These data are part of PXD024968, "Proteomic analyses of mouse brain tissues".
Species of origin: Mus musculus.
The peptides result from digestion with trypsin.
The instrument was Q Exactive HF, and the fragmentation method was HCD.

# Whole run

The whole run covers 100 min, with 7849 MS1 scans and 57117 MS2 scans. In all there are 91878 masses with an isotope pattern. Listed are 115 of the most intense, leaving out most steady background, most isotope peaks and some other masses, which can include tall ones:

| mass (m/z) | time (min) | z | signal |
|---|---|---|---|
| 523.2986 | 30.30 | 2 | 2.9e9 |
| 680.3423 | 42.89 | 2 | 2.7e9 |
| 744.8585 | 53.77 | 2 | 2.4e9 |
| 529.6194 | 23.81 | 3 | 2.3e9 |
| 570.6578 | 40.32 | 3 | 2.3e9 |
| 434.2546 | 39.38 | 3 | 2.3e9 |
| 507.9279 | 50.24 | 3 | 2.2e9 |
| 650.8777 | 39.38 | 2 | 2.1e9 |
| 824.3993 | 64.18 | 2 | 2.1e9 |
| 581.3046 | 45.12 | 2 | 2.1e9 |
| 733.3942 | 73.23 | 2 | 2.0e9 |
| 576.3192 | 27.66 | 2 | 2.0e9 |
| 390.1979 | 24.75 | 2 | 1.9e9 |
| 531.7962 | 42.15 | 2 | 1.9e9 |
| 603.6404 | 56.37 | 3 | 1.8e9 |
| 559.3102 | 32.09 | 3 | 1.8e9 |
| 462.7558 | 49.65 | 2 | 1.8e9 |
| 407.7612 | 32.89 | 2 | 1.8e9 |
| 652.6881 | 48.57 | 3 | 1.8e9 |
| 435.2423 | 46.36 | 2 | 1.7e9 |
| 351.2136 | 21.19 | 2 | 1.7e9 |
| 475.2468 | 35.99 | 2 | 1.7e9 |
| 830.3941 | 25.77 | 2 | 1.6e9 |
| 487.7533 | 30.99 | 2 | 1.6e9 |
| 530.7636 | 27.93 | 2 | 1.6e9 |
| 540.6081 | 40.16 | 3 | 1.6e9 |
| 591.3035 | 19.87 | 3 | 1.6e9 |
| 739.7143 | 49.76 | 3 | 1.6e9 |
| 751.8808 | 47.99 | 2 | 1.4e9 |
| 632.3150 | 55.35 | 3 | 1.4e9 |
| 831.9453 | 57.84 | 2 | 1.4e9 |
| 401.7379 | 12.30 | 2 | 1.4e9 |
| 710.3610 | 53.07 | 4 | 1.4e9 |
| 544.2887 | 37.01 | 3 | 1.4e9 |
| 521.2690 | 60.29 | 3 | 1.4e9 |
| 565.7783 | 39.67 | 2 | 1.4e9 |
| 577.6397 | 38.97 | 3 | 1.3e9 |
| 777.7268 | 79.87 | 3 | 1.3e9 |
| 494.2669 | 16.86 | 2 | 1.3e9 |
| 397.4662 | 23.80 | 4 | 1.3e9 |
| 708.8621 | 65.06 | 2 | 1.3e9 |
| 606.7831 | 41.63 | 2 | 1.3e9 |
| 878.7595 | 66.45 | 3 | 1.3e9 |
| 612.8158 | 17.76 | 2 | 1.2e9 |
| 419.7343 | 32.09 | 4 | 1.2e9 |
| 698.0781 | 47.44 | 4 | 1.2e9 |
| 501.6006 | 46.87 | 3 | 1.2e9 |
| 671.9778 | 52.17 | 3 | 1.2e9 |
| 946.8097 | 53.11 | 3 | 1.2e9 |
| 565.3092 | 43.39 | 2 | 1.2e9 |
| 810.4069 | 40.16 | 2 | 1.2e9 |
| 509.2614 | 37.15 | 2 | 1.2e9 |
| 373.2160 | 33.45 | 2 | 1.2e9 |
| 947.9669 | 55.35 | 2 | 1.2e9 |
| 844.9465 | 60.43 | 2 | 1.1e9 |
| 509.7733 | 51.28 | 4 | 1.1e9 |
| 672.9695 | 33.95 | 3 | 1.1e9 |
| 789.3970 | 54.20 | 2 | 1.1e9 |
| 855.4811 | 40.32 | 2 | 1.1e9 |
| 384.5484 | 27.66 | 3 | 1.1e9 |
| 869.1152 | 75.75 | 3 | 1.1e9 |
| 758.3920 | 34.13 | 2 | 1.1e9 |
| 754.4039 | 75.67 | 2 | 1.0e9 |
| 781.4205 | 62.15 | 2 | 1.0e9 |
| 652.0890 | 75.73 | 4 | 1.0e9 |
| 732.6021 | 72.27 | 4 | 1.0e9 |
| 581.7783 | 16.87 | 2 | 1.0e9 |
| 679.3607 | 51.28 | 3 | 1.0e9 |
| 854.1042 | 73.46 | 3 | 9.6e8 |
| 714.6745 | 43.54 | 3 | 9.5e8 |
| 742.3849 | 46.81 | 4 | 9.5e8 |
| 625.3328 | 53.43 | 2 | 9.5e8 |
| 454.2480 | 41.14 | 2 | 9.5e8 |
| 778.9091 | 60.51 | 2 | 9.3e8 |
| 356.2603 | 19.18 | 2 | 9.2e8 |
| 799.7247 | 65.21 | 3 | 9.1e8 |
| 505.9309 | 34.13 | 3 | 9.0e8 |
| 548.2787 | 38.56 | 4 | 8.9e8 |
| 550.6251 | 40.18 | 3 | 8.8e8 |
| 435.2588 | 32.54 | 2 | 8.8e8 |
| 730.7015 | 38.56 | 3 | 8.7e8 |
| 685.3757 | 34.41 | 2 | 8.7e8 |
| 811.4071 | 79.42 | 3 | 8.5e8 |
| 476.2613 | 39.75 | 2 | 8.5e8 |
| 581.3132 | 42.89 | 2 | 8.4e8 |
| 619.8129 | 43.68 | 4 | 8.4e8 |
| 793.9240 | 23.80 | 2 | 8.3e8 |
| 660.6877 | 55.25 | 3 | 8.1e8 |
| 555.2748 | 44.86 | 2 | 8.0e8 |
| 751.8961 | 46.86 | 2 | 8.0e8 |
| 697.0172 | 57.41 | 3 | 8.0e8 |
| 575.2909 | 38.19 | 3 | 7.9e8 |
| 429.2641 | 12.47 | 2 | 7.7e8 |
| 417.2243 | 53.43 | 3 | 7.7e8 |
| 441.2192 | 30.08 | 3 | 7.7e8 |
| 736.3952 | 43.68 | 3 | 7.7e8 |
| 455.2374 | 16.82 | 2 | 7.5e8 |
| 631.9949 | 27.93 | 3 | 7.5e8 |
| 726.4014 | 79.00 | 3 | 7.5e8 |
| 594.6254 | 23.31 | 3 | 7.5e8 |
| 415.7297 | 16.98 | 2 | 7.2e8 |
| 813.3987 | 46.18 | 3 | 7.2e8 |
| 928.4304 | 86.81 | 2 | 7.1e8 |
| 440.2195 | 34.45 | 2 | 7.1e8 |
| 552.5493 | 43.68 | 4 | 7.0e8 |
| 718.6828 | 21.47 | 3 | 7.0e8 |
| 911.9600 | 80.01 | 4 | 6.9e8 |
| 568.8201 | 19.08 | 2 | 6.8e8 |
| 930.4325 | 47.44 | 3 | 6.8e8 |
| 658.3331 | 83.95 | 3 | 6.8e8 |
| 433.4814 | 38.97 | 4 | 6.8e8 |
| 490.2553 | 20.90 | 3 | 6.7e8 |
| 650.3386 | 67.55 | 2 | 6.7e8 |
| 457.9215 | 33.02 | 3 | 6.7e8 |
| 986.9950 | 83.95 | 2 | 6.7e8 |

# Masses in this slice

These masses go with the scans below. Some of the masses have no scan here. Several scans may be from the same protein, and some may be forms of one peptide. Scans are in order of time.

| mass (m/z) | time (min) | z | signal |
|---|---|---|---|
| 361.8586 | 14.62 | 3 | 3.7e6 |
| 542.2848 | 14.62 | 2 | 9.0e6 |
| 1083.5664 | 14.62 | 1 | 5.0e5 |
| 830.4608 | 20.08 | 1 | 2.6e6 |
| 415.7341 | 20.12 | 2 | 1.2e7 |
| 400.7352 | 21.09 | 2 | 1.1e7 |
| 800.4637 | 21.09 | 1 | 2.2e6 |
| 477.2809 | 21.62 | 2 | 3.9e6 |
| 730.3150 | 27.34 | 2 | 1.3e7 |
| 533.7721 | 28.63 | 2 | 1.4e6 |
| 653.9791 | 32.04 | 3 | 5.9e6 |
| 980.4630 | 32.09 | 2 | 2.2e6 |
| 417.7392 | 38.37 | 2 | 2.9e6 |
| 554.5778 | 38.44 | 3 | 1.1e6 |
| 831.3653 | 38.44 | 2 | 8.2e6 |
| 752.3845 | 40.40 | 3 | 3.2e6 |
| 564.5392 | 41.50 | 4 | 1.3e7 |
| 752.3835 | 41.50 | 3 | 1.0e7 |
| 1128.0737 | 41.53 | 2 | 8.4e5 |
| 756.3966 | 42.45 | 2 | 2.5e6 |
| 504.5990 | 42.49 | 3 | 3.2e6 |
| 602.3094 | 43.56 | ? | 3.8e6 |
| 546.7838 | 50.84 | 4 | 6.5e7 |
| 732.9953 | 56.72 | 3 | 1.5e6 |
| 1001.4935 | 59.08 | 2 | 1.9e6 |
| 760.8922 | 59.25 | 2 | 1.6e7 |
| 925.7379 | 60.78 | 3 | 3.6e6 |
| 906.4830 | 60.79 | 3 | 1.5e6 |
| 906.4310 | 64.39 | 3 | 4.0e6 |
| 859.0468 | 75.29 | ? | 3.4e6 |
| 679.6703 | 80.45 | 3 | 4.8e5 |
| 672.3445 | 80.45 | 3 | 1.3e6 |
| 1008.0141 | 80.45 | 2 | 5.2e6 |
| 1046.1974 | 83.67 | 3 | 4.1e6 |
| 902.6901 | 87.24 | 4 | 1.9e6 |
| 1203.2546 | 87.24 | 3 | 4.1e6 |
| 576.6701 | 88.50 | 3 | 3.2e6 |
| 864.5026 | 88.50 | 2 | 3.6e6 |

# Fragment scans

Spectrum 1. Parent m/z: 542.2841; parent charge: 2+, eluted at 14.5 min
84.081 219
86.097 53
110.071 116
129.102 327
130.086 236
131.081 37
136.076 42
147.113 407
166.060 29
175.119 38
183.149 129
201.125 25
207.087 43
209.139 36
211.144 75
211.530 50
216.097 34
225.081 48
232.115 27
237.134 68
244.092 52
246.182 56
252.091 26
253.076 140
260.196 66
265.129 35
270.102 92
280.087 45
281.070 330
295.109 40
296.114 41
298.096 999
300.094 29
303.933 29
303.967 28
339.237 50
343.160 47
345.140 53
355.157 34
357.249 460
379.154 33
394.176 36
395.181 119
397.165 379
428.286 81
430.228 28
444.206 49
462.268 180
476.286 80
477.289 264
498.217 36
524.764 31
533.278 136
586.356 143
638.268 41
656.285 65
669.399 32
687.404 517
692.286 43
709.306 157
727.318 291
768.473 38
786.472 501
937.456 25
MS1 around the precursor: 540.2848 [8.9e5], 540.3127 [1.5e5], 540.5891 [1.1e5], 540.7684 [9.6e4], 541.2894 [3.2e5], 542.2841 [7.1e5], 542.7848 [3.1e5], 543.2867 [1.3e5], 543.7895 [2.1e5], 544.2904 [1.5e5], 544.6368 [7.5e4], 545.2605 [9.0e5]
Shortlist: {"C(cam)HVTGTAPIK": "99%"}
Protein: Titin (Ttn, A2ASS6)
Fragment ions:
147.113: y1
260.196: y2
357.249: y3
428.286: y4
586.356: y6
687.404: y7
786.472: y8
462.268: y9++
298.096: b2
397.165: b3
498.217: b4
656.285: b6
727.318: b7
937.456: b9
129.102: y1-H2O
130.086: y1-NH3
339.237: y3-H2O
669.399: y7-H2O
280.087: b2-H2O
379.154: b3-H2O
638.268: b6-H2O
709.306: b7-H2O
355.157: b7-H2O++
270.102: a2
533.278: p-H2O++
183.149: PI-CO internal
201.125: VT internal
209.139: HV-CO internal
211.144: PI internal
237.134: HV internal
84.081: K-NH3 immonium
86.097: L/I immonium
110.071: H immonium

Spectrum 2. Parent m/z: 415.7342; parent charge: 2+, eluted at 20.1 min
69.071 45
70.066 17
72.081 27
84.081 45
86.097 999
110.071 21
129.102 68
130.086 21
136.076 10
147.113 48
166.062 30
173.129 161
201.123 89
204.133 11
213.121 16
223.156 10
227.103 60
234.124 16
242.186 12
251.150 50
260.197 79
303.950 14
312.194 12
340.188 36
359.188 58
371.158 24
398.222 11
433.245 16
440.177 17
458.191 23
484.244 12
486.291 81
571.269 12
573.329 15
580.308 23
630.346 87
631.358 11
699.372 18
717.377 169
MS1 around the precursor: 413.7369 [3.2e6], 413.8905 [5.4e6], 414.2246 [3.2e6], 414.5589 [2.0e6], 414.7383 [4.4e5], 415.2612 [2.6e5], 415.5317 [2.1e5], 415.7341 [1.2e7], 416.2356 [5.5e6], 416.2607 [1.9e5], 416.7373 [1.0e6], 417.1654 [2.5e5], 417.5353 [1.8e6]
Shortlist: {"ISGSPEIK": "99%"}
Protein: Titin (Ttn, A2ASS6)
Fragment ions:
147.113: y1
260.197: y2
486.291: y4
573.329: y5
630.346: y6
717.377: y7
359.188: y7++
201.123: b2
571.269: b6
129.102: y1-H2O
130.086: y1-NH3
242.186: y2-H2O
699.372: y7-H2O
173.129: a2
227.103: PE internal
340.188: PEI internal
371.158: GSPE internal
70.066: P immonium
84.081: K-NH3 immonium
86.097: L/I immonium

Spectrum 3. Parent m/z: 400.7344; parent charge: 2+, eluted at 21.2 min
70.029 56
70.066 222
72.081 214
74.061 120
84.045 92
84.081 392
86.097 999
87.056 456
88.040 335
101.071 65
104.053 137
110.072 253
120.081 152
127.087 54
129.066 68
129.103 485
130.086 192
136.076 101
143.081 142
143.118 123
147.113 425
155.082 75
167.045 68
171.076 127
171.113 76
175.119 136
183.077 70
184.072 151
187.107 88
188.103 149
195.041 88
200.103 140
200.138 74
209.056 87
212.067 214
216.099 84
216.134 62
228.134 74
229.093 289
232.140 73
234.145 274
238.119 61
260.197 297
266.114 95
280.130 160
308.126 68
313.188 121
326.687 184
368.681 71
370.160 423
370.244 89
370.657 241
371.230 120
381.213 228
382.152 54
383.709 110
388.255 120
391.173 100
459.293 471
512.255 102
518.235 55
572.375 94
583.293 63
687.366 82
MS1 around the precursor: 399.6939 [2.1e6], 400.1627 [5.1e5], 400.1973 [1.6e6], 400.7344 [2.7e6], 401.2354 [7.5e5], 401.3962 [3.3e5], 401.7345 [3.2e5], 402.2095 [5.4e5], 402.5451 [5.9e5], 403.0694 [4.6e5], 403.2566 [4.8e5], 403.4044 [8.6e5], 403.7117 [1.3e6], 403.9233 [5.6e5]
Shortlist: {"NNIAQLK": "99%"}
Protein: Titin (Ttn, A2ASS6)
Fragment ions:
147.113: y1
260.197: y2
388.255: y3
459.293: y4
572.375: y5
229.093: b2
129.103: y1-H2O
130.086: y1-NH3
370.244: y3-H2O
371.230: y3-NH3
212.067: b2-NH3
87.056: a1
313.188: IAQ internal
84.045: Q-NH3 immonium
84.081: K-NH3 immonium
86.097: L/I immonium
101.071: Q immonium

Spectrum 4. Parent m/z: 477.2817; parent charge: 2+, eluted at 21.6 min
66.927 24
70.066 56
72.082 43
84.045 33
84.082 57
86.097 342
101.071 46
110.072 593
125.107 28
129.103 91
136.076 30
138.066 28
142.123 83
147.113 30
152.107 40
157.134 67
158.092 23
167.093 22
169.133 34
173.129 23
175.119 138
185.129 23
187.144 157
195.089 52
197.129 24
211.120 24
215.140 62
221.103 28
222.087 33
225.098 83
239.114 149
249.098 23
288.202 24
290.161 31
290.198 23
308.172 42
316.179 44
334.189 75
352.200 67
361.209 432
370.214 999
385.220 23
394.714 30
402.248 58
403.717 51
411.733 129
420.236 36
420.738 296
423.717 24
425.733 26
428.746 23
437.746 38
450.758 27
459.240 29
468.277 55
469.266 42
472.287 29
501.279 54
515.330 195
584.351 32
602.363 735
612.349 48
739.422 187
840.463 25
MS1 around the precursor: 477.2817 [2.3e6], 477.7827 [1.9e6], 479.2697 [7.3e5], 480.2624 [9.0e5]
Shortlist: {"LTHSLNIR": "99%"}
Protein: Titin (Ttn, A2ASS6)
Fragment ions:
175.119: y1
288.202: y2
402.248: y3
515.330: y4
602.363: y5
739.422: y6
370.214: y6++
840.463: y7
420.738: y7++
215.140: b2
352.200: b3
158.092: y1-NH3
385.220: y3-NH3
584.351: y5-H2O
361.209: y6-H2O++
411.733: y7-H2O++
197.129: b2-H2O
334.189: b3-H2O
187.144: a2
468.277: p-H2O++
211.120: TH-CO internal
221.103: TH-H2O internal
225.098: HS internal
239.114: TH internal
86.097: L/I immonium
110.072: H immonium

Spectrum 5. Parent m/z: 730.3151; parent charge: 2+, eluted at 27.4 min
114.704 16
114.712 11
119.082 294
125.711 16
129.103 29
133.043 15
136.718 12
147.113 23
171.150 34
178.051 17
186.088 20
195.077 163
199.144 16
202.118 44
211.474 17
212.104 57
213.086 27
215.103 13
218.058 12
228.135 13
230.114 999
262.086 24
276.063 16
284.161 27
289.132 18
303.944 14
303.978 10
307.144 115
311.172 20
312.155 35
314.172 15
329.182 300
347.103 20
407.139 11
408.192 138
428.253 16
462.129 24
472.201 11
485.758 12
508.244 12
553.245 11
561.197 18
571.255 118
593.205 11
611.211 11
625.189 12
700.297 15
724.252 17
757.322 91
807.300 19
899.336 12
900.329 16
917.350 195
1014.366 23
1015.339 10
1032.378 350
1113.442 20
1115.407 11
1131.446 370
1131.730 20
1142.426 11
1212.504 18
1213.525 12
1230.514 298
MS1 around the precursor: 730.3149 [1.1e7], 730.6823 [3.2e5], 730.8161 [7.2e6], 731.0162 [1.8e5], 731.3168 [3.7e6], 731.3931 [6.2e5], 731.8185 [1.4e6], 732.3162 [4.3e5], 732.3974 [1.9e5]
Shortlist: {"TQVVDC(cam)GEYTC(cam)K": "99%"}
Protein: Titin (Ttn, A2ASS6)
Fragment ions:
147.113: y1
307.144: y2
408.192: y3
571.255: y4
700.297: y5
757.322: y6
917.350: y7
1032.378: y8
1131.446: y9
1230.514: y10
230.114: b2
329.182: b3
428.253: b4
129.103: y1-H2O
289.132: y2-H2O
553.245: y4-H2O
899.336: y7-H2O
900.329: y7-NH3
1014.366: y8-H2O
1113.442: y9-H2O
1212.504: y10-H2O
212.104: b2-H2O
213.086: b2-NH3
311.172: b3-H2O
312.155: b3-NH3
202.118: a2
171.150: VV-CO internal
199.144: VV internal
215.103: VD internal
218.058: C(cam)G internal
228.135: QV internal
262.086: TC(cam) internal
276.063: DC(cam) internal
314.172: VVD internal
347.103: C(cam)GE internal
462.129: DC(cam)GE internal
133.043: C(cam) immonium

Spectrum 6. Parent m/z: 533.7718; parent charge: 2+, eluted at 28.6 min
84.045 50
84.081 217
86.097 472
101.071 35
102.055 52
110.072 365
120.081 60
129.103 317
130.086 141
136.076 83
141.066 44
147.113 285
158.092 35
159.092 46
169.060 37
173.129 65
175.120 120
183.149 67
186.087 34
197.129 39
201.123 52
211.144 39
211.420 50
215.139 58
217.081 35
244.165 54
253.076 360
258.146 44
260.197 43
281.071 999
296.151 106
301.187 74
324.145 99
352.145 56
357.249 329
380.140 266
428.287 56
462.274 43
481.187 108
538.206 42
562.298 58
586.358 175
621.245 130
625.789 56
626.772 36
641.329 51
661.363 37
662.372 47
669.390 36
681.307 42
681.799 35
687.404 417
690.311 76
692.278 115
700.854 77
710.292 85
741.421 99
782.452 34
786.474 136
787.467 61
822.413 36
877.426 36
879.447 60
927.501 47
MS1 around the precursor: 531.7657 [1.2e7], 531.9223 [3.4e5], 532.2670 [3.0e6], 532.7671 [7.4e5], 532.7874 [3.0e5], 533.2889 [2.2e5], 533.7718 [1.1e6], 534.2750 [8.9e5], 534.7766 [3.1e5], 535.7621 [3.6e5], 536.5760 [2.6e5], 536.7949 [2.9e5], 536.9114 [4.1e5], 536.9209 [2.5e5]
Compared with scan 1, this peptide measures about 17.02 Da lighter. Recurring here: that scan's y1, y2, y3, y4, y6, y7, y8 and y9++. Shifted by that mass: scan 1's b2 to 281.071, b3 to 380.140, b4 to 481.187, b7 to 710.292.
Shortlist: {"C(pyrocam)HVTGTAPIK": "90%"}
Protein: Titin (Ttn, A2ASS6)
Fragment ions:
147.113: y1
260.197: y2
357.249: y3
428.287: y4
586.358: y6
687.404: y7
786.474: y8
462.274: y9++
281.071: b2
380.140: b3
481.187: b4
538.206: b5
710.292: b7
129.103: y1-H2O
130.086: y1-NH3
669.390: y7-H2O
621.245: b6-H2O
692.278: b7-H2O
253.076: a2
352.145: a3
173.129: VT-CO internal
183.149: PI-CO internal
201.123: VT internal
211.144: PI internal
258.146: VTG internal
84.081: K-NH3 immonium
86.097: L/I immonium
110.072: H immonium

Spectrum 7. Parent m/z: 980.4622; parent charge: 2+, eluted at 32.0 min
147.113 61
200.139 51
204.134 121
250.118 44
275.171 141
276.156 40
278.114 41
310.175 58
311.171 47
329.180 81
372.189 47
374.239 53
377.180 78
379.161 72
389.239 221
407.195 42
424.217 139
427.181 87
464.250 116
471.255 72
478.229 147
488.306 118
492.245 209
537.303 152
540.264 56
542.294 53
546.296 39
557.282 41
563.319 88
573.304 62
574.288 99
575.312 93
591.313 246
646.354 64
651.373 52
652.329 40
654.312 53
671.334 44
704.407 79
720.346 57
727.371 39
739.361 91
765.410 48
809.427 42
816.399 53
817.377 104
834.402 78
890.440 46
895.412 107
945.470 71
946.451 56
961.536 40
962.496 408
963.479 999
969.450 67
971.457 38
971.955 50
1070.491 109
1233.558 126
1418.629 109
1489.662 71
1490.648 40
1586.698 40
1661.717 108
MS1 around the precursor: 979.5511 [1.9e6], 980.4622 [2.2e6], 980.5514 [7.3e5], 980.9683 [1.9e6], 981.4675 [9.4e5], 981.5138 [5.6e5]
Shortlist: {"VAKGDAGQYTC(cam)YASNVAGK": "99%"}
Protein: Titin (Ttn, A2ASS6)
Fragment ions:
147.113: y1
204.134: y2
275.171: y3
374.239: y4
575.312: y6
646.354: y7
809.427: y8
969.450: y9
1070.491: y10
1233.558: y11
1418.629: y13
1489.662: y14
1661.717: y16
895.412: y17++
471.255: b5
542.294: b6
727.371: b8
890.440: b9
1586.698: b15
971.457: p-H2O++
971.955: p-NH3++
372.189: AKGD internal

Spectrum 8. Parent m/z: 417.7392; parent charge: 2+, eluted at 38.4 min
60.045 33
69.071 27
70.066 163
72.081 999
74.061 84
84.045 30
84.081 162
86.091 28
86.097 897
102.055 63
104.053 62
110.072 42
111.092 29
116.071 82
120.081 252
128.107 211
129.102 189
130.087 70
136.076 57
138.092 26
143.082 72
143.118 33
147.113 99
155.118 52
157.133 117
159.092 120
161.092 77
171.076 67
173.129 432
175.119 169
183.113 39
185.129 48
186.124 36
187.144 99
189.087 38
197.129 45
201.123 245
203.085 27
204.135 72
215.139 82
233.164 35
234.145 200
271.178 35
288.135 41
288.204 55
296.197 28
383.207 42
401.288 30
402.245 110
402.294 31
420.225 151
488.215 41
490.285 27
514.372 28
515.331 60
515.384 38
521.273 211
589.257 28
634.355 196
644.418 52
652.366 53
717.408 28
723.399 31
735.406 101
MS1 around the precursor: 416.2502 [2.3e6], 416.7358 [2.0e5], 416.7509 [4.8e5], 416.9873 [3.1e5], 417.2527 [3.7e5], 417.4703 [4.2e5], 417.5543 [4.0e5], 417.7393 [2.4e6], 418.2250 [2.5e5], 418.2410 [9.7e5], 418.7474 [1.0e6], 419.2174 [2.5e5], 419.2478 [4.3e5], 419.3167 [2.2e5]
Shortlist: {"VTITWSK": "99%"}
Protein: Titin (Ttn, A2ASS6)
Fragment ions:
147.113: y1
234.145: y2
420.225: y3
521.273: y4
634.355: y5
735.406: y6
201.123: b2
129.102: y1-H2O
130.087: y1-NH3
183.113: b2-H2O
296.197: b3-H2O
173.129: a2
187.144: TI-CO internal
197.129: TI-H2O internal
215.139: TI internal
288.135: TW internal
60.045: S immonium
72.081: V immonium
74.061: T immonium
84.081: K-NH3 immonium
86.097: L/I immonium
159.092: W immonium

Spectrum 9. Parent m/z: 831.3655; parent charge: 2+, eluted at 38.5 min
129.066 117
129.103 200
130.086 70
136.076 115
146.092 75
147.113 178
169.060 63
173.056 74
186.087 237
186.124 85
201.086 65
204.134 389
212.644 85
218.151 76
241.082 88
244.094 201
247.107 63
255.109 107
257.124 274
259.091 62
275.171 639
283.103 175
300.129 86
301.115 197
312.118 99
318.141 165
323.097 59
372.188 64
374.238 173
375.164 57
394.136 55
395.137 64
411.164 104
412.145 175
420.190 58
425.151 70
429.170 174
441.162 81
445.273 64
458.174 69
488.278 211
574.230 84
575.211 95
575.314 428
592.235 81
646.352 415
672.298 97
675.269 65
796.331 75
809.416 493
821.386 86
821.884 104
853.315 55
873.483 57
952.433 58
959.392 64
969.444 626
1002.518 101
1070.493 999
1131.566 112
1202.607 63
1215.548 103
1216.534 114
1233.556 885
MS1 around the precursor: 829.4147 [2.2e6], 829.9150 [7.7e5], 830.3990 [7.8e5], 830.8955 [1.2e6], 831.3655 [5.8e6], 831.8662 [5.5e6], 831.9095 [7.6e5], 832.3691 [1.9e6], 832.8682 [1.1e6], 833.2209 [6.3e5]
Compared with scan 7, the neutral mass is about 298.19 Da lighter. The peaks in common include scan 7's y3, y4, y6, y7, y8, y9, y10 and y11. Moved by the same mass: scan 7's b5 to 173.056 (b2 here), b6 to 244.094 (b3 here), b8 to 429.170 (b5 here), b9 to 592.235 (b6 here).
Shortlist: {"GDAGQYTC(cam)YASNVAGK": "99%"}
Protein: Titin (Ttn, A2ASS6)
Fragment ions:
147.113: y1
204.134: y2
275.171: y3
374.238: y4
488.278: y5
575.314: y6
646.352: y7
809.416: y8
969.444: y9
1070.493: y10
1233.556: y11
173.056: b2
244.094: b3
301.115: b4
429.170: b5
592.235: b6
853.315: b8
129.103: y1-H2O
130.086: y1-NH3
186.124: y2-H2O
1215.548: y11-H2O
1216.534: y11-NH3
283.103: b4-H2O
411.164: b5-H2O
412.145: b5-NH3
574.230: b6-H2O
575.211: b6-NH3
675.269: b7-H2O
129.066: AG internal
186.087: GQ internal
257.124: AGQ internal
372.188: ASNV internal
395.137: C(cam)YA internal
420.190: AGQY internal
425.151: YTC(cam) internal
136.076: Y immonium
Another precursor seems to contribute: QAEEAEEQSNVNLAK (2+), giving y2 218.151, y4 445.273, y8 873.483, y9 1002.518, y10 1131.566, y11 1202.607

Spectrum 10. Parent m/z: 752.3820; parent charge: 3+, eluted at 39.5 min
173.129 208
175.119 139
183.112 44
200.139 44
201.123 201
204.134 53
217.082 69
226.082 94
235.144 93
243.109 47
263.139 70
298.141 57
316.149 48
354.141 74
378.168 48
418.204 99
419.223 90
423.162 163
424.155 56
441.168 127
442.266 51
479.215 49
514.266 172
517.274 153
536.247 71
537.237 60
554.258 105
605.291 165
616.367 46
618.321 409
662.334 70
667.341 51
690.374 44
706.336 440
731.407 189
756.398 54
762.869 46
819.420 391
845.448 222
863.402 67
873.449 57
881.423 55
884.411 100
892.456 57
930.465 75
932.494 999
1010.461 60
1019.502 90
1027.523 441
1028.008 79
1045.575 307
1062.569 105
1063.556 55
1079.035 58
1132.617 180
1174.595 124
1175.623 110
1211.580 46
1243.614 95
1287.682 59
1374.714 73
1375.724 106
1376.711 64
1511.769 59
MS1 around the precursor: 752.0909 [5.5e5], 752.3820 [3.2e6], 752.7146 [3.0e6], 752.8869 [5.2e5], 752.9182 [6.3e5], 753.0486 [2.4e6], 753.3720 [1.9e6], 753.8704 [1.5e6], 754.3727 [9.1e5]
Shortlist: {"VTDADNKHSLELSNLTVQDR": "99%"}
Protein: Titin (Ttn, A2ASS6)
Fragment ions:
175.119: y1
418.204: y3
517.274: y4
618.321: y5
731.407: y6
845.448: y7
932.494: y8
1045.575: y9
1174.595: y10
1287.682: y11
1374.714: y12
1511.769: y13
756.398: y13++
1028.008: y18++
201.123: b2
316.149: b3
881.423: b8
662.334: b12++
762.869: b14++
819.420: b15++
1019.502: y18-NH3++
183.112: b2-H2O
298.141: b3-H2O
863.402: b8-H2O
173.129: a2
217.082: TD internal
442.266: LTVQ internal
1375.724: y12 M+1
Another precursor seems to contribute: VYDTPGPC(cam)PSVSVK (2+), giving b2 263.139, b3 378.168, b4 479.215, y6 616.367, y8 873.449, y10 1027.523

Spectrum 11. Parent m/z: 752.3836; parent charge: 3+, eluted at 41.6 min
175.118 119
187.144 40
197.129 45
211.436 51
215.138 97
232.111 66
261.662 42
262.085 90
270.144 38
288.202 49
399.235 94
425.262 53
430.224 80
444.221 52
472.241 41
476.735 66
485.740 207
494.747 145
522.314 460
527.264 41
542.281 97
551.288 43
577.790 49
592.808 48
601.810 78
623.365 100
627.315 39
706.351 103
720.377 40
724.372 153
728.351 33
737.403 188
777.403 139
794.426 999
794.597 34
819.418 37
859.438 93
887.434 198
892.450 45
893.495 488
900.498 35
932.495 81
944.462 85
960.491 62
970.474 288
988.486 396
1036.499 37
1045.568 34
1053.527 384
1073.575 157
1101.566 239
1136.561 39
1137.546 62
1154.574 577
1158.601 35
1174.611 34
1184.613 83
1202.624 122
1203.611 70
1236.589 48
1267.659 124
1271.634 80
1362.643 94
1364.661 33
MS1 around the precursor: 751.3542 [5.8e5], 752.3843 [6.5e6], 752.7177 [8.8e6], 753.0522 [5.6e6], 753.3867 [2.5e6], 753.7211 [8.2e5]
Shortlist: {"EIRPGGNYTITC(cam)VGNTPHLR": "99%"}
Protein: Titin (Ttn, A2ASS6)
Fragment ions:
175.118: y1
288.202: y2
425.262: y3
522.314: y4
261.662: y4++
623.365: y5
737.403: y6
794.426: y7
893.495: y8
1053.527: y9
527.264: y9++
1154.574: y10
577.790: y10++
1267.659: y11
399.235: b3
724.372: b7
887.434: b8
444.221: b8++
988.486: b9
494.747: b9++
1101.566: b10
551.288: b10++
1202.624: b11
601.810: b11++
1362.643: b12
720.377: y6-NH3
777.403: y7-NH3
1036.499: y9-NH3
1136.561: y10-H2O
1137.546: y10-NH3
970.474: b9-H2O
485.740: b9-H2O++
542.281: b10-H2O++
1184.613: b11-H2O
592.808: b11-H2O++
215.138: a2
859.438: a8
960.491: a9
1073.575: a10
262.085: TC(cam) internal

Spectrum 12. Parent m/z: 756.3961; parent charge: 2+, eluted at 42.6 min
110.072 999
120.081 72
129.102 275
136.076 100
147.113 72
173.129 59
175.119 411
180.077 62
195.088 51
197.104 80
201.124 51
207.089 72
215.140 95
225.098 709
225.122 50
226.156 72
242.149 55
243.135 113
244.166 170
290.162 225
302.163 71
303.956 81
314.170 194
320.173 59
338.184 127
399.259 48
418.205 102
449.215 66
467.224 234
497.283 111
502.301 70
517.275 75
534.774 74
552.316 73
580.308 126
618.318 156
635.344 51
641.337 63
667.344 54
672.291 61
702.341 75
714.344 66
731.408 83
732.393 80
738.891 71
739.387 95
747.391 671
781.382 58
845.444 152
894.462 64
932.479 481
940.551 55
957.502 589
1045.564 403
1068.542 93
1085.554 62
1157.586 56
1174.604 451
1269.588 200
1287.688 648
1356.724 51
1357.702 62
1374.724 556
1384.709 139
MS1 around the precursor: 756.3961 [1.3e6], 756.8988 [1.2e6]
Compared with scan 10, this peptide measures about 743.35 Da lighter. Shared peaks include that scan's y5, y6, y7, y8, y9, y10, y11 and y12.
Shortlist: {"HSLELSNLTVQDR": "99%"}
Protein: Titin (Ttn, A2ASS6)
Fragment ions:
175.119: y1
418.205: y3
517.275: y4
618.318: y5
731.408: y6
845.444: y7
932.479: y8
1045.564: y9
1174.604: y10
1287.688: y11
1374.724: y12
225.098: b2
338.184: b3
467.224: b4
580.308: b5
667.344: b6
781.382: b7
894.462: b8
1157.586: y10-NH3
635.344: y11-H2O++
1356.724: y12-H2O
1357.702: y12-NH3
207.089: b2-H2O
320.173: b3-H2O
449.215: b4-H2O
197.104: a2
552.316: a5
747.391: p-H2O++
173.129: SL-CO internal
201.124: SL internal
215.140: LT internal
225.122: LE-H2O internal
243.135: LE internal
110.072: H immonium

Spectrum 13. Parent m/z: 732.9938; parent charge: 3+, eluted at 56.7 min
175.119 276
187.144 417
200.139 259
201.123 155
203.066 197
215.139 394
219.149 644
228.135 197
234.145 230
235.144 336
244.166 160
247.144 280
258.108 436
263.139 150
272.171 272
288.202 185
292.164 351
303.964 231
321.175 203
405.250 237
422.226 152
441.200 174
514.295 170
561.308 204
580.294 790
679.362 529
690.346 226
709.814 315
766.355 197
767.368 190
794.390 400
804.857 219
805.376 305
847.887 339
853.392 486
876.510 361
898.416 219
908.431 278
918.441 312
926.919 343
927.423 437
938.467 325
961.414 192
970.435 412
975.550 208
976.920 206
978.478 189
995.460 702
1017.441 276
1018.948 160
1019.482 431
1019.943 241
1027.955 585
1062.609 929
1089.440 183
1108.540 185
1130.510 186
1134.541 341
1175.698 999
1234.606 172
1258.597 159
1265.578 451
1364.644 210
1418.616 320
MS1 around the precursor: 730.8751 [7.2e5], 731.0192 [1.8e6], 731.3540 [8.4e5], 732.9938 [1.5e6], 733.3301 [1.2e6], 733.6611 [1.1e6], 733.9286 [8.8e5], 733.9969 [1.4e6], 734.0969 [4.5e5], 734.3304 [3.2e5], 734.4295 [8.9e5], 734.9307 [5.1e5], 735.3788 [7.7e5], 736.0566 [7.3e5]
Shortlist: unknown

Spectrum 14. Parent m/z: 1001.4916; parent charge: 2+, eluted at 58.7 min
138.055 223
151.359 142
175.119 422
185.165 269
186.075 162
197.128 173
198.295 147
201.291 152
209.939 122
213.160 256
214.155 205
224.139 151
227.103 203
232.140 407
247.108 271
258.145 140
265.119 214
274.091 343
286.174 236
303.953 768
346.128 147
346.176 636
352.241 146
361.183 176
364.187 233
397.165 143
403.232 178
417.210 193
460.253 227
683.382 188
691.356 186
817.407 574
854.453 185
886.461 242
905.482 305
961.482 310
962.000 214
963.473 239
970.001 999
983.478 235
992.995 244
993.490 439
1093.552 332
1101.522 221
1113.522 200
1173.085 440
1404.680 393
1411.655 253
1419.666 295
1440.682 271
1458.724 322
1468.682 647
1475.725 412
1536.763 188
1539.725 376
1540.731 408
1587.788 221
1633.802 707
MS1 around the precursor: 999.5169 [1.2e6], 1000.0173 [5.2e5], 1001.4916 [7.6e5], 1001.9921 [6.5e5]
Shortlist: {"YTVVAGGNM(ox)STANLFVEGR": "99%"}
Protein: Titin (Ttn, A2ASS6)
Fragment ions:
175.119: y1
232.140: y2
361.183: y3
460.253: y4
905.482: y8
1093.552: y10
1411.655: y13
1468.682: y14
1539.725: y15
265.119: b2
364.187: b3
817.407: y7-NH3
1404.680: y14-CH4SO
1475.725: y15-CH4SO
247.108: b2-H2O
346.176: b3-H2O
1540.731: y15 M+1

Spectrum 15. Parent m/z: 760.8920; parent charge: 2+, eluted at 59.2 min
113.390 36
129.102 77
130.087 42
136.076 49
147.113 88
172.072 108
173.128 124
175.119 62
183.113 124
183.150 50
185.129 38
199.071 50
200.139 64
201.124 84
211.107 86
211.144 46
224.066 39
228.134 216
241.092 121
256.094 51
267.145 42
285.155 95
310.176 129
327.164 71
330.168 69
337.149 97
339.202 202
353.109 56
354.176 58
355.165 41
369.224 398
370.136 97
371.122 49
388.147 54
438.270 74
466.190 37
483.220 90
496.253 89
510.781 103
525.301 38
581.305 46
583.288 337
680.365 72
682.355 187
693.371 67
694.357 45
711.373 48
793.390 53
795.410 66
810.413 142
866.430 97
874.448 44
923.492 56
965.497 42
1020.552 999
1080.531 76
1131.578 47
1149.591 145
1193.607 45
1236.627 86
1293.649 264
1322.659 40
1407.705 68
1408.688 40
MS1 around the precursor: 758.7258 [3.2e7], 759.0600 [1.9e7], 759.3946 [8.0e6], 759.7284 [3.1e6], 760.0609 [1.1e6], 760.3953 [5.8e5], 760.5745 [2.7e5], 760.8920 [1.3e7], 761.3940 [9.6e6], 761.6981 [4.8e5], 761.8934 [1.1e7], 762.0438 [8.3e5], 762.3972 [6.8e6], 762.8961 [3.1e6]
Shortlist: {"INGSEPLQVSWYK": "99%"}
Protein: Titin (Ttn, A2ASS6)
Fragment ions:
147.113: y1
310.176: y2
496.253: y3
583.288: y4
682.355: y5
810.413: y6
923.492: y7
1020.552: y8
510.781: y8++
1149.591: y9
1236.627: y10
1293.649: y11
228.134: b2
285.155: b3
711.373: b7
129.102: y1-H2O
130.087: y1-NH3
793.390: y6-NH3
1131.578: y9-H2O
211.107: b2-NH3
267.145: b3-H2O
354.176: b4-H2O
355.165: b4-NH3
483.220: b5-H2O
1193.607: b11-H2O
200.139: a2
172.072: NG internal
183.150: PL-CO internal
211.144: PL internal
339.202: PLQ internal
388.147: NGSE internal
438.270: PLQV internal
525.301: PLQVS internal
136.076: Y immonium

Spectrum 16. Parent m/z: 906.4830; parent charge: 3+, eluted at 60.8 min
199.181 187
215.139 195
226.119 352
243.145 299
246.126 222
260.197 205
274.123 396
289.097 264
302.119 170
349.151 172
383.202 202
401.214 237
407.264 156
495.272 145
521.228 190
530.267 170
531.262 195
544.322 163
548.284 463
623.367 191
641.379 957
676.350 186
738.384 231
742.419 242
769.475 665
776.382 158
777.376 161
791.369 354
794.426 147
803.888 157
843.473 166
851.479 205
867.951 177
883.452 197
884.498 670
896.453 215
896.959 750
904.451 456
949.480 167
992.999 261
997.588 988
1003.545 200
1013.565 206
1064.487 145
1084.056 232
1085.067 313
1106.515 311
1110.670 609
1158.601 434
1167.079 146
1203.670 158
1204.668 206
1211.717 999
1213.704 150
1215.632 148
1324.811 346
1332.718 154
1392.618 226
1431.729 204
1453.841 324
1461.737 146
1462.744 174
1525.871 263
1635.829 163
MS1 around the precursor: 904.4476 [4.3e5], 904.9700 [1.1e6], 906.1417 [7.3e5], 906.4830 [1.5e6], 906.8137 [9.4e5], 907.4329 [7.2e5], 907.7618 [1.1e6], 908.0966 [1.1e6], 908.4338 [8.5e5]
Shortlist: {"ASNKFGADIC(cam)QAELTIIDKPHFIK picked at isotope +1": "99%"}
Protein: Titin (Ttn, A2ASS6)
Fragment ions:
260.197: y2
407.264: y3
544.322: y4
641.379: y5
769.475: y6
884.498: y7
997.588: y8
1110.670: y9
1211.717: y10
1324.811: y11
1453.841: y12
1085.067: y19++
1158.601: y20++
401.214: b4
548.284: b5
676.350: b7
791.369: b8
904.451: b9
1064.487: b10
1392.618: b13
803.888: b15++
383.202: b4-H2O
530.267: b5-H2O
531.262: b5-NH3
215.139: LT internal
243.145: NK internal
246.126: IC(cam)-CO internal
274.123: IC(cam) internal
289.097: C(cam)Q internal
495.272: PHFI internal

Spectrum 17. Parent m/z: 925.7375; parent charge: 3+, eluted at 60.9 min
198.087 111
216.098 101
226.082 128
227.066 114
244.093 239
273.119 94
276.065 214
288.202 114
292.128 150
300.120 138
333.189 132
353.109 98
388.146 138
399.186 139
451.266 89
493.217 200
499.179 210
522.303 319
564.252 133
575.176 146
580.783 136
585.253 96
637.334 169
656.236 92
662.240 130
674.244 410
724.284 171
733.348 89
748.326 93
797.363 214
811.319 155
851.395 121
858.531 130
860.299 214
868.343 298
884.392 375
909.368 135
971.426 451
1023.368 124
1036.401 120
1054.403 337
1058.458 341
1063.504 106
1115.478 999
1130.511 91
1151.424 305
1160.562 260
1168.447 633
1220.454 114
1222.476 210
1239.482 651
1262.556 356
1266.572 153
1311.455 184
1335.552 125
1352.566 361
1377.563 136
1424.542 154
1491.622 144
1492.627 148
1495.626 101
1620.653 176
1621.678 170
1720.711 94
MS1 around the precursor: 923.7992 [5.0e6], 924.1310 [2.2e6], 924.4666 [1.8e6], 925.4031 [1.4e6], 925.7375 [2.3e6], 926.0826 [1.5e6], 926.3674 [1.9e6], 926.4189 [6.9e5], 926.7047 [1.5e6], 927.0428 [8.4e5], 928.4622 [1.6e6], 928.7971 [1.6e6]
Shortlist: {"QDSGQYTFKVENDFGSSSC(cam)DAYLR picked at isotope +1": "65%", "QDSGQYTFKVEN(deam)DFGSSSC(cam)DAYLR": "5%"}
The extra dalton could be deamidation or an isotope peak.
Protein: Titin (Ttn, A2ASS6), if the peptide is right
Fragment ions (first sequence):
288.202: y2
451.266: y3
522.303: y4
637.334: y5
797.363: y6
399.186: y6++
884.392: y7
971.426: y8
1058.458: y9
1115.478: y10
1262.556: y11
1377.563: y12
1491.622: y13
1620.653: y14
244.093: b2
388.146: b4
226.082: b2-H2O
227.066: b2-NH3
499.179: b5-NH3
662.240: b6-NH3
909.368: b8-H2O
1266.572: b11-NH3
1495.626: b13-NH3
748.326: b13-NH3++
216.098: a2
273.119: SGQ internal
276.065: C(cam)D internal
292.128: QY internal
1492.627: y13 M+1

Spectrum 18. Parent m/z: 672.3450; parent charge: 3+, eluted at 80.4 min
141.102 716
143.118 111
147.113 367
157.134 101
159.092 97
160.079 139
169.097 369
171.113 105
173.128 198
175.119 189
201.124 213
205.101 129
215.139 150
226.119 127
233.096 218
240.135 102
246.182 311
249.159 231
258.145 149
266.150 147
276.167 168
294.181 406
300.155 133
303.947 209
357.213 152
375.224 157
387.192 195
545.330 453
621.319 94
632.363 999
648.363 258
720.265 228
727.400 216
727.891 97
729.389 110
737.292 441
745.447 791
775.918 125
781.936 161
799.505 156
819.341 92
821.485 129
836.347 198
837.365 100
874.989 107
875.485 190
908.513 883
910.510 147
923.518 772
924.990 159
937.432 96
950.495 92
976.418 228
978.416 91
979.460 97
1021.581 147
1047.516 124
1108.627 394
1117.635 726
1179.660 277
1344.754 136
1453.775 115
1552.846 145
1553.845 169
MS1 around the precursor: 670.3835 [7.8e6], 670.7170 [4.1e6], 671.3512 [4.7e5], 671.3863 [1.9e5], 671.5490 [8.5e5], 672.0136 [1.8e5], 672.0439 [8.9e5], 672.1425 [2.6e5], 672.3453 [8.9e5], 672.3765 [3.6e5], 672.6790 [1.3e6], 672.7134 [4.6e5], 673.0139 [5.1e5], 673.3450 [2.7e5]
Shortlist: {"MTFENNVASLYLSGIEVK": "99%"}
Protein: Titin (Ttn, A2ASS6)
Fragment ions:
147.113: y1
246.182: y2
375.224: y3
545.330: y5
632.363: y6
745.447: y7
908.513: y8
1108.627: y10
1179.660: y11
233.096: b2
737.292: b6
357.213: y3-H2O
720.265: b6-NH3
819.341: b7-NH3
976.418: b9-H2O
205.101: a2
143.118: VA-CO internal
171.113: VA internal
173.128: SL-CO internal
201.124: SL internal
240.135: VAS-H2O internal
258.145: VAS internal
300.155: GIE internal

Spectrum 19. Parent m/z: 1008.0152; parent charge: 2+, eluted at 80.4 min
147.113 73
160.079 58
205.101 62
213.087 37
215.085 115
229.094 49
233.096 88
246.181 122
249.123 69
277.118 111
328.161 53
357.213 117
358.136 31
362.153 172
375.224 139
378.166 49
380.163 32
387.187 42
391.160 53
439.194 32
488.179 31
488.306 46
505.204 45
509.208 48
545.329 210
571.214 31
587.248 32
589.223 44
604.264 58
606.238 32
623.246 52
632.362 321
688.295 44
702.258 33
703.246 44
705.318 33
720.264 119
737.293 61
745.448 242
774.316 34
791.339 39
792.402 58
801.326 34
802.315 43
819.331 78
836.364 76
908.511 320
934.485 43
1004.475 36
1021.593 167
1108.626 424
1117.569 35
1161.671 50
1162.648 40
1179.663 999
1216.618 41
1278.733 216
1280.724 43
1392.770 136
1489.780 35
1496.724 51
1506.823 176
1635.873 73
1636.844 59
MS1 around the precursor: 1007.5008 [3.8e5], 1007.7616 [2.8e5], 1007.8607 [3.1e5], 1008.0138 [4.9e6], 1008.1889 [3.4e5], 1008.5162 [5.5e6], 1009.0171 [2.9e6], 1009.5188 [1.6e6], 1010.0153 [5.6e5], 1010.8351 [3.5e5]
Same neutral mass as scan 18, at another charge and at about the same time. The peaks in common include that scan's y2, y3, y5, y6, y7, y8, y10 and y11.
Shortlist: {"MTFENNVASLYLSGIEVK": "99%"}
Protein: Titin (Ttn, A2ASS6)
Fragment ions:
147.113: y1
246.181: y2
375.224: y3
488.306: y4
545.329: y5
632.362: y6
745.448: y7
908.511: y8
1021.593: y9
1108.626: y10
1179.663: y11
1278.733: y12
1392.770: y13
1506.823: y14
1635.873: y15
233.096: b2
380.163: b3
509.208: b4
623.246: b5
737.293: b6
836.364: b7
357.213: y3-H2O
1489.780: y14-NH3
215.085: b2-H2O
362.153: b3-H2O
720.264: b6-NH3
819.331: b7-NH3
205.101: a2
229.094: NN internal
249.123: TF internal
277.118: FE internal
328.161: NNV internal
358.136: ENN internal
378.166: TFE internal
387.187: SGIE internal
391.160: FEN internal
505.204: FENN internal

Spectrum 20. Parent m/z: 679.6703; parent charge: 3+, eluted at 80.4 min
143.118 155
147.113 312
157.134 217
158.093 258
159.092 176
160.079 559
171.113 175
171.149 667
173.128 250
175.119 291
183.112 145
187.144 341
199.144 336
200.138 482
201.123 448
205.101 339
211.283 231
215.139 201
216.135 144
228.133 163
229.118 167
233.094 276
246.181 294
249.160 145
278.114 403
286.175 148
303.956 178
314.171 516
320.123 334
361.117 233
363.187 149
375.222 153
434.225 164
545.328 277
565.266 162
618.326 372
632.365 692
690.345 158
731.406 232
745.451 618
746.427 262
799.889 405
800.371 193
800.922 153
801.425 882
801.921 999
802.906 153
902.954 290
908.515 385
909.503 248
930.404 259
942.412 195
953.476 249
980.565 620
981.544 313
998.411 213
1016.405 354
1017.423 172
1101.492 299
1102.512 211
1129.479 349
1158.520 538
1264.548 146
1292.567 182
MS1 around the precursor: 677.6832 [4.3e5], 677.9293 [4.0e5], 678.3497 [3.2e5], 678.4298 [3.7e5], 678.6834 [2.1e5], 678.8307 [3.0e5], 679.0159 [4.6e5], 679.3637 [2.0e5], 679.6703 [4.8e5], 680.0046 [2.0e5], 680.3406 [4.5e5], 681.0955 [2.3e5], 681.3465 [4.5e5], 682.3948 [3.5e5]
Against scan 19, the neutral mass is about 21.97 Da heavier. Shared peaks include that scan's b2, y1, y2, y3, y5, y6, y7 and y8.
Shortlist: {"MTFENNVASLYLSGIEVK with a sodium ion in place of a proton (+21.982 Da); the site is not settled": "90%"}
Protein: Titin (Ttn, A2ASS6)
Fragment ions:
147.113: y1
246.181: y2
375.222: y3
545.328: y5
632.365: y6
745.451: y7
908.515: y8
902.954: y16++
953.476: y17++
233.094: b2
1016.405: b9
1129.479: b10
1292.567: b11
998.411: b9-H2O
205.101: a2
1101.492: a10

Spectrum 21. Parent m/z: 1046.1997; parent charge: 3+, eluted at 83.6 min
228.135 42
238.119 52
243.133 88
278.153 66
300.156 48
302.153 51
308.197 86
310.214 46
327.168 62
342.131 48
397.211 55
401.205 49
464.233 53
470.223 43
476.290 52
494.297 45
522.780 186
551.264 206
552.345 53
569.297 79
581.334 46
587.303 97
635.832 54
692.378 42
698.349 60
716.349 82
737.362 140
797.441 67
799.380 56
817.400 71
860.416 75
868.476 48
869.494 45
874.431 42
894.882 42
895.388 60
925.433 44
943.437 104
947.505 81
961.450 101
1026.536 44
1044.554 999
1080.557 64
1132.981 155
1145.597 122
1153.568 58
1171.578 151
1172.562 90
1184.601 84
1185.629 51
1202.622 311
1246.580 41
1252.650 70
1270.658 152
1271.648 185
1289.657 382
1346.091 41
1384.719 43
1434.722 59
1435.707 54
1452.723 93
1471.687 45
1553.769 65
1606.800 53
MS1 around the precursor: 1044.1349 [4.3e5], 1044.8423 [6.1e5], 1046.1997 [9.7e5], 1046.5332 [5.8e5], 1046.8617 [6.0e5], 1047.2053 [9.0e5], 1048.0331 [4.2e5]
Shortlist: {"LADTSVETGSPIVLEATYSGTPPISVSWMK": "99%"}
Protein: Titin (Ttn, A2ASS6)
Fragment ions:
278.153: y2
464.233: y3
551.264: y4
737.362: y6
947.505: y8
1044.554: y9
522.780: y9++
1145.597: y10
1202.622: y11
1289.657: y12
1452.723: y13
1553.769: y14
300.156: b3
401.205: b4
587.303: b6
716.349: b7
817.400: b8
961.450: b10
1171.578: b12
1270.658: b13
1026.536: y9-H2O
1184.601: y11-H2O
1271.648: y12-H2O
1434.722: y13-H2O
1435.707: y13-NH3
1606.800: y15-H2O
470.223: b5-H2O
569.297: b6-H2O
799.380: b8-H2O
943.437: b10-H2O
1153.568: b12-H2O
1252.650: b13-H2O
243.133: LE internal
308.197: PPI internal
310.214: PIV internal
494.297: PPISV internal
581.334: PPISVS internal

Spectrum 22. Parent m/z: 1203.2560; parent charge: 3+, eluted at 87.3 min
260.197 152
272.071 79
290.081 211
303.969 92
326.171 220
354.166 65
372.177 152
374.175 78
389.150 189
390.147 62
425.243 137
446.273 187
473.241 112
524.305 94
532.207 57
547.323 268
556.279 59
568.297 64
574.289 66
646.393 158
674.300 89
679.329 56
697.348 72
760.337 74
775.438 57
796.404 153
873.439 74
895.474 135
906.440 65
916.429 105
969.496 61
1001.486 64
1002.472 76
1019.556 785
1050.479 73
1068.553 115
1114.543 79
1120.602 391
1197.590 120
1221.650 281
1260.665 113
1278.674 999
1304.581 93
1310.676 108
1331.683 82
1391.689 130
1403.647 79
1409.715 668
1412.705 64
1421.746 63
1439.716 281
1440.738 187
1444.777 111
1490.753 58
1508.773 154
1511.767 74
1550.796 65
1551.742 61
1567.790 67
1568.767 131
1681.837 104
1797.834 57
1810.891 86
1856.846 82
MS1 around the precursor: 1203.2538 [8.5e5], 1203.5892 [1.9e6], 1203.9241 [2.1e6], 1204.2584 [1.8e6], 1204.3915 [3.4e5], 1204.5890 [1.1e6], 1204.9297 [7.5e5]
Shortlist: {"ELEPVEVVKDSDVELEC(cam)EVMGTTPFEVTWLK": "99%"}
Protein: Titin (Ttn, A2ASS6)
Fragment ions:
260.197: y2
446.273: y3
547.323: y4
646.393: y5
775.438: y6
1019.556: y8
1120.602: y9
1221.650: y10
1278.674: y11
1409.715: y12
1508.773: y13
1797.834: y15
372.177: b3
568.297: b5
697.348: b6
796.404: b7
895.474: b8
1439.716: b13
1568.767: b14
1681.837: b15
1810.891: b16
1050.479: b18++
1260.665: y11-H2O
1391.689: y12-H2O
1490.753: y13-H2O
354.166: b3-H2O
679.329: b6-H2O
1551.742: b14-NH3
1197.590: p-NH3+++
272.071: EC(cam)-H2O internal
290.081: EC(cam) internal
326.171: EPV internal
389.150: C(cam)EV internal
473.241: PFEV internal
524.305: PVEVV internal
532.207: ELEC(cam) internal
574.289: PFEVT internal

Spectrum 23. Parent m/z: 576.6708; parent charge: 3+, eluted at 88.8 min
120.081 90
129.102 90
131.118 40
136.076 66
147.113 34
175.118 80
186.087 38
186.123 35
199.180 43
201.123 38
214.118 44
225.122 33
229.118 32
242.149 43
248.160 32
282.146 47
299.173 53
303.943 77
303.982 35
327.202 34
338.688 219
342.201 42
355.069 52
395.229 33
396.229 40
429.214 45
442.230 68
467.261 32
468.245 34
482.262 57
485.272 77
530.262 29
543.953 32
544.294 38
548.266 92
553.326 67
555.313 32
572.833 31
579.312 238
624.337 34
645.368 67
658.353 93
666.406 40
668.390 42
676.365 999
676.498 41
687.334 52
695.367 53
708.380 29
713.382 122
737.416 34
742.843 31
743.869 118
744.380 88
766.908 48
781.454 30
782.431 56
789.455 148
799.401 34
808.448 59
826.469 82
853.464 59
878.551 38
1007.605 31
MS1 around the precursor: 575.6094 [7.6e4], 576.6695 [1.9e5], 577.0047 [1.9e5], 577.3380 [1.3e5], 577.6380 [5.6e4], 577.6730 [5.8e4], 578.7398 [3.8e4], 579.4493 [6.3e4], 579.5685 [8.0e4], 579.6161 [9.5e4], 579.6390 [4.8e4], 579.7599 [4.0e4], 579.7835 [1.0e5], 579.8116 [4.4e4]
Shortlist: {"ASINVLDLIIPPSFTK": "99%"}
Protein: Titin (Ttn, A2ASS6)
Fragment ions:
147.113: y1
248.160: y2
395.229: y3
482.262: y4
579.312: y5
676.365: y6
338.688: y6++
789.455: y7
485.272: b5
713.382: b7
826.469: b8
129.102: y1-H2O
658.353: y6-H2O
467.261: b5-H2O
468.245: b5-NH3
695.367: b7-H2O
808.448: b8-H2O
186.123: NV-CO internal
201.123: SI internal
214.118: NV internal
229.118: LD internal
282.146: PPS internal
327.202: INV internal
342.201: LDL internal
429.214: PPSF internal
442.230: NVLD internal
530.262: PPSFT internal
120.081: F immonium

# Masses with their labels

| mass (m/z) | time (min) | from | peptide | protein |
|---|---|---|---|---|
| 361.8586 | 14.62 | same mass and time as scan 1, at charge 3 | C(cam)HVTGTAPIK | Ttn |
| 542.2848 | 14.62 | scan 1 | C(cam)HVTGTAPIK | Ttn |
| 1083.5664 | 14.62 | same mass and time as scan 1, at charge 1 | C(cam)HVTGTAPIK | Ttn |
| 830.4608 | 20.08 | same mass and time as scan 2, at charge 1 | ISGSPEIK | Ttn |
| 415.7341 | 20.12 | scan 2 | ISGSPEIK | Ttn |
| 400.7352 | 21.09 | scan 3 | NNIAQLK | Ttn |
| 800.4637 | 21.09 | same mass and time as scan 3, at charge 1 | NNIAQLK | Ttn |
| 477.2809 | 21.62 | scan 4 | LTHSLNIR | Ttn |
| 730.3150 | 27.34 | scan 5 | TQVVDC(cam)GEYTC(cam)K | Ttn |
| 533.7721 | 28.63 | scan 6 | C(pyrocam)HVTGTAPIK | Ttn |
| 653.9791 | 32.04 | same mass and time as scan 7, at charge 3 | VAKGDAGQYTC(cam)YASNVAGK | Ttn |
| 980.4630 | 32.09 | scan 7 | VAKGDAGQYTC(cam)YASNVAGK | Ttn |
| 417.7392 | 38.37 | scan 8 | VTITWSK | Ttn |
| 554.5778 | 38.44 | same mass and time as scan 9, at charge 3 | GDAGQYTC(cam)YASNVAGK | Ttn |
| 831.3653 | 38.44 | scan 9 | GDAGQYTC(cam)YASNVAGK | Ttn |
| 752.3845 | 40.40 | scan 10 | VTDADNKHSLELSNLTVQDR | Ttn |
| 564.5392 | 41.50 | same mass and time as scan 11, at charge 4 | EIRPGGNYTITC(cam)VGNTPHLR | Ttn |
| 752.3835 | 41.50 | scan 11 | EIRPGGNYTITC(cam)VGNTPHLR | Ttn |
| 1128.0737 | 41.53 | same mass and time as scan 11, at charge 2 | EIRPGGNYTITC(cam)VGNTPHLR | Ttn |
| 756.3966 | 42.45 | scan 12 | HSLELSNLTVQDR | Ttn |
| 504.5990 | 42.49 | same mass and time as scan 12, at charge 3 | HSLELSNLTVQDR | Ttn |
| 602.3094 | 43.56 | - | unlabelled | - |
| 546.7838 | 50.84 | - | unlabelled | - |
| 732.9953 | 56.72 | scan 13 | unlabelled | - |
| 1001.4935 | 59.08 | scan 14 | YTVVAGGNM(ox)STANLFVEGR | Ttn |
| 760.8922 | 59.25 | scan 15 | INGSEPLQVSWYK | Ttn |
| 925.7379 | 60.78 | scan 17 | QDSGQYTFKVENDFGSSSC(cam)DAYLR picked at isotope +1 (uncertain) | Ttn, if the peptide is right |
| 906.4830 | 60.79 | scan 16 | ASNKFGADIC(cam)QAELTIIDKPHFIK picked at isotope +1 | Ttn |
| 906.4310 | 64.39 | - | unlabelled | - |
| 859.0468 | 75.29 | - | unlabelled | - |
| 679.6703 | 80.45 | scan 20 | MTFENNVASLYLSGIEVK + a sodium ion in place of a proton (+21.982 Da) (site open) | Ttn |
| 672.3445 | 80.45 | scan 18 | MTFENNVASLYLSGIEVK | Ttn |
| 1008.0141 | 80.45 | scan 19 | MTFENNVASLYLSGIEVK | Ttn |
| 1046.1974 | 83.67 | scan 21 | LADTSVETGSPIVLEATYSGTPPISVSWMK | Ttn |
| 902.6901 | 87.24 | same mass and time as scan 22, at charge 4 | ELEPVEVVKDSDVELEC(cam)EVMGTTPFEVTWLK | Ttn |
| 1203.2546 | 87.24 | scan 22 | ELEPVEVVKDSDVELEC(cam)EVMGTTPFEVTWLK | Ttn |
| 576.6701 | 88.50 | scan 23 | ASINVLDLIIPPSFTK | Ttn |
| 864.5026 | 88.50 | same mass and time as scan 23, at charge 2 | ASINVLDLIIPPSFTK | Ttn |

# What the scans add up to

- Scans 1, 2, 3, 4, 5, 6, 7, 8, 9, 10, 11, 12, 14, 15, 16, 18, 19, 20, 21, 22 and 23: 18 peptides of Titin (Ttn, A2ASS6). These scans cover residues 3027-3034, 3133-3151, 4406-4417, 4487-4506, 4513-4536, 4561-4567, 4957-4963, 5422-5439, 5552-5567, 5848-5878, 7198-7217, 7276-7283, 7821-7850, 8027-8039, 8121-8130 and 8162-8180 of its 35213 residues. Scan 17 may belong here too.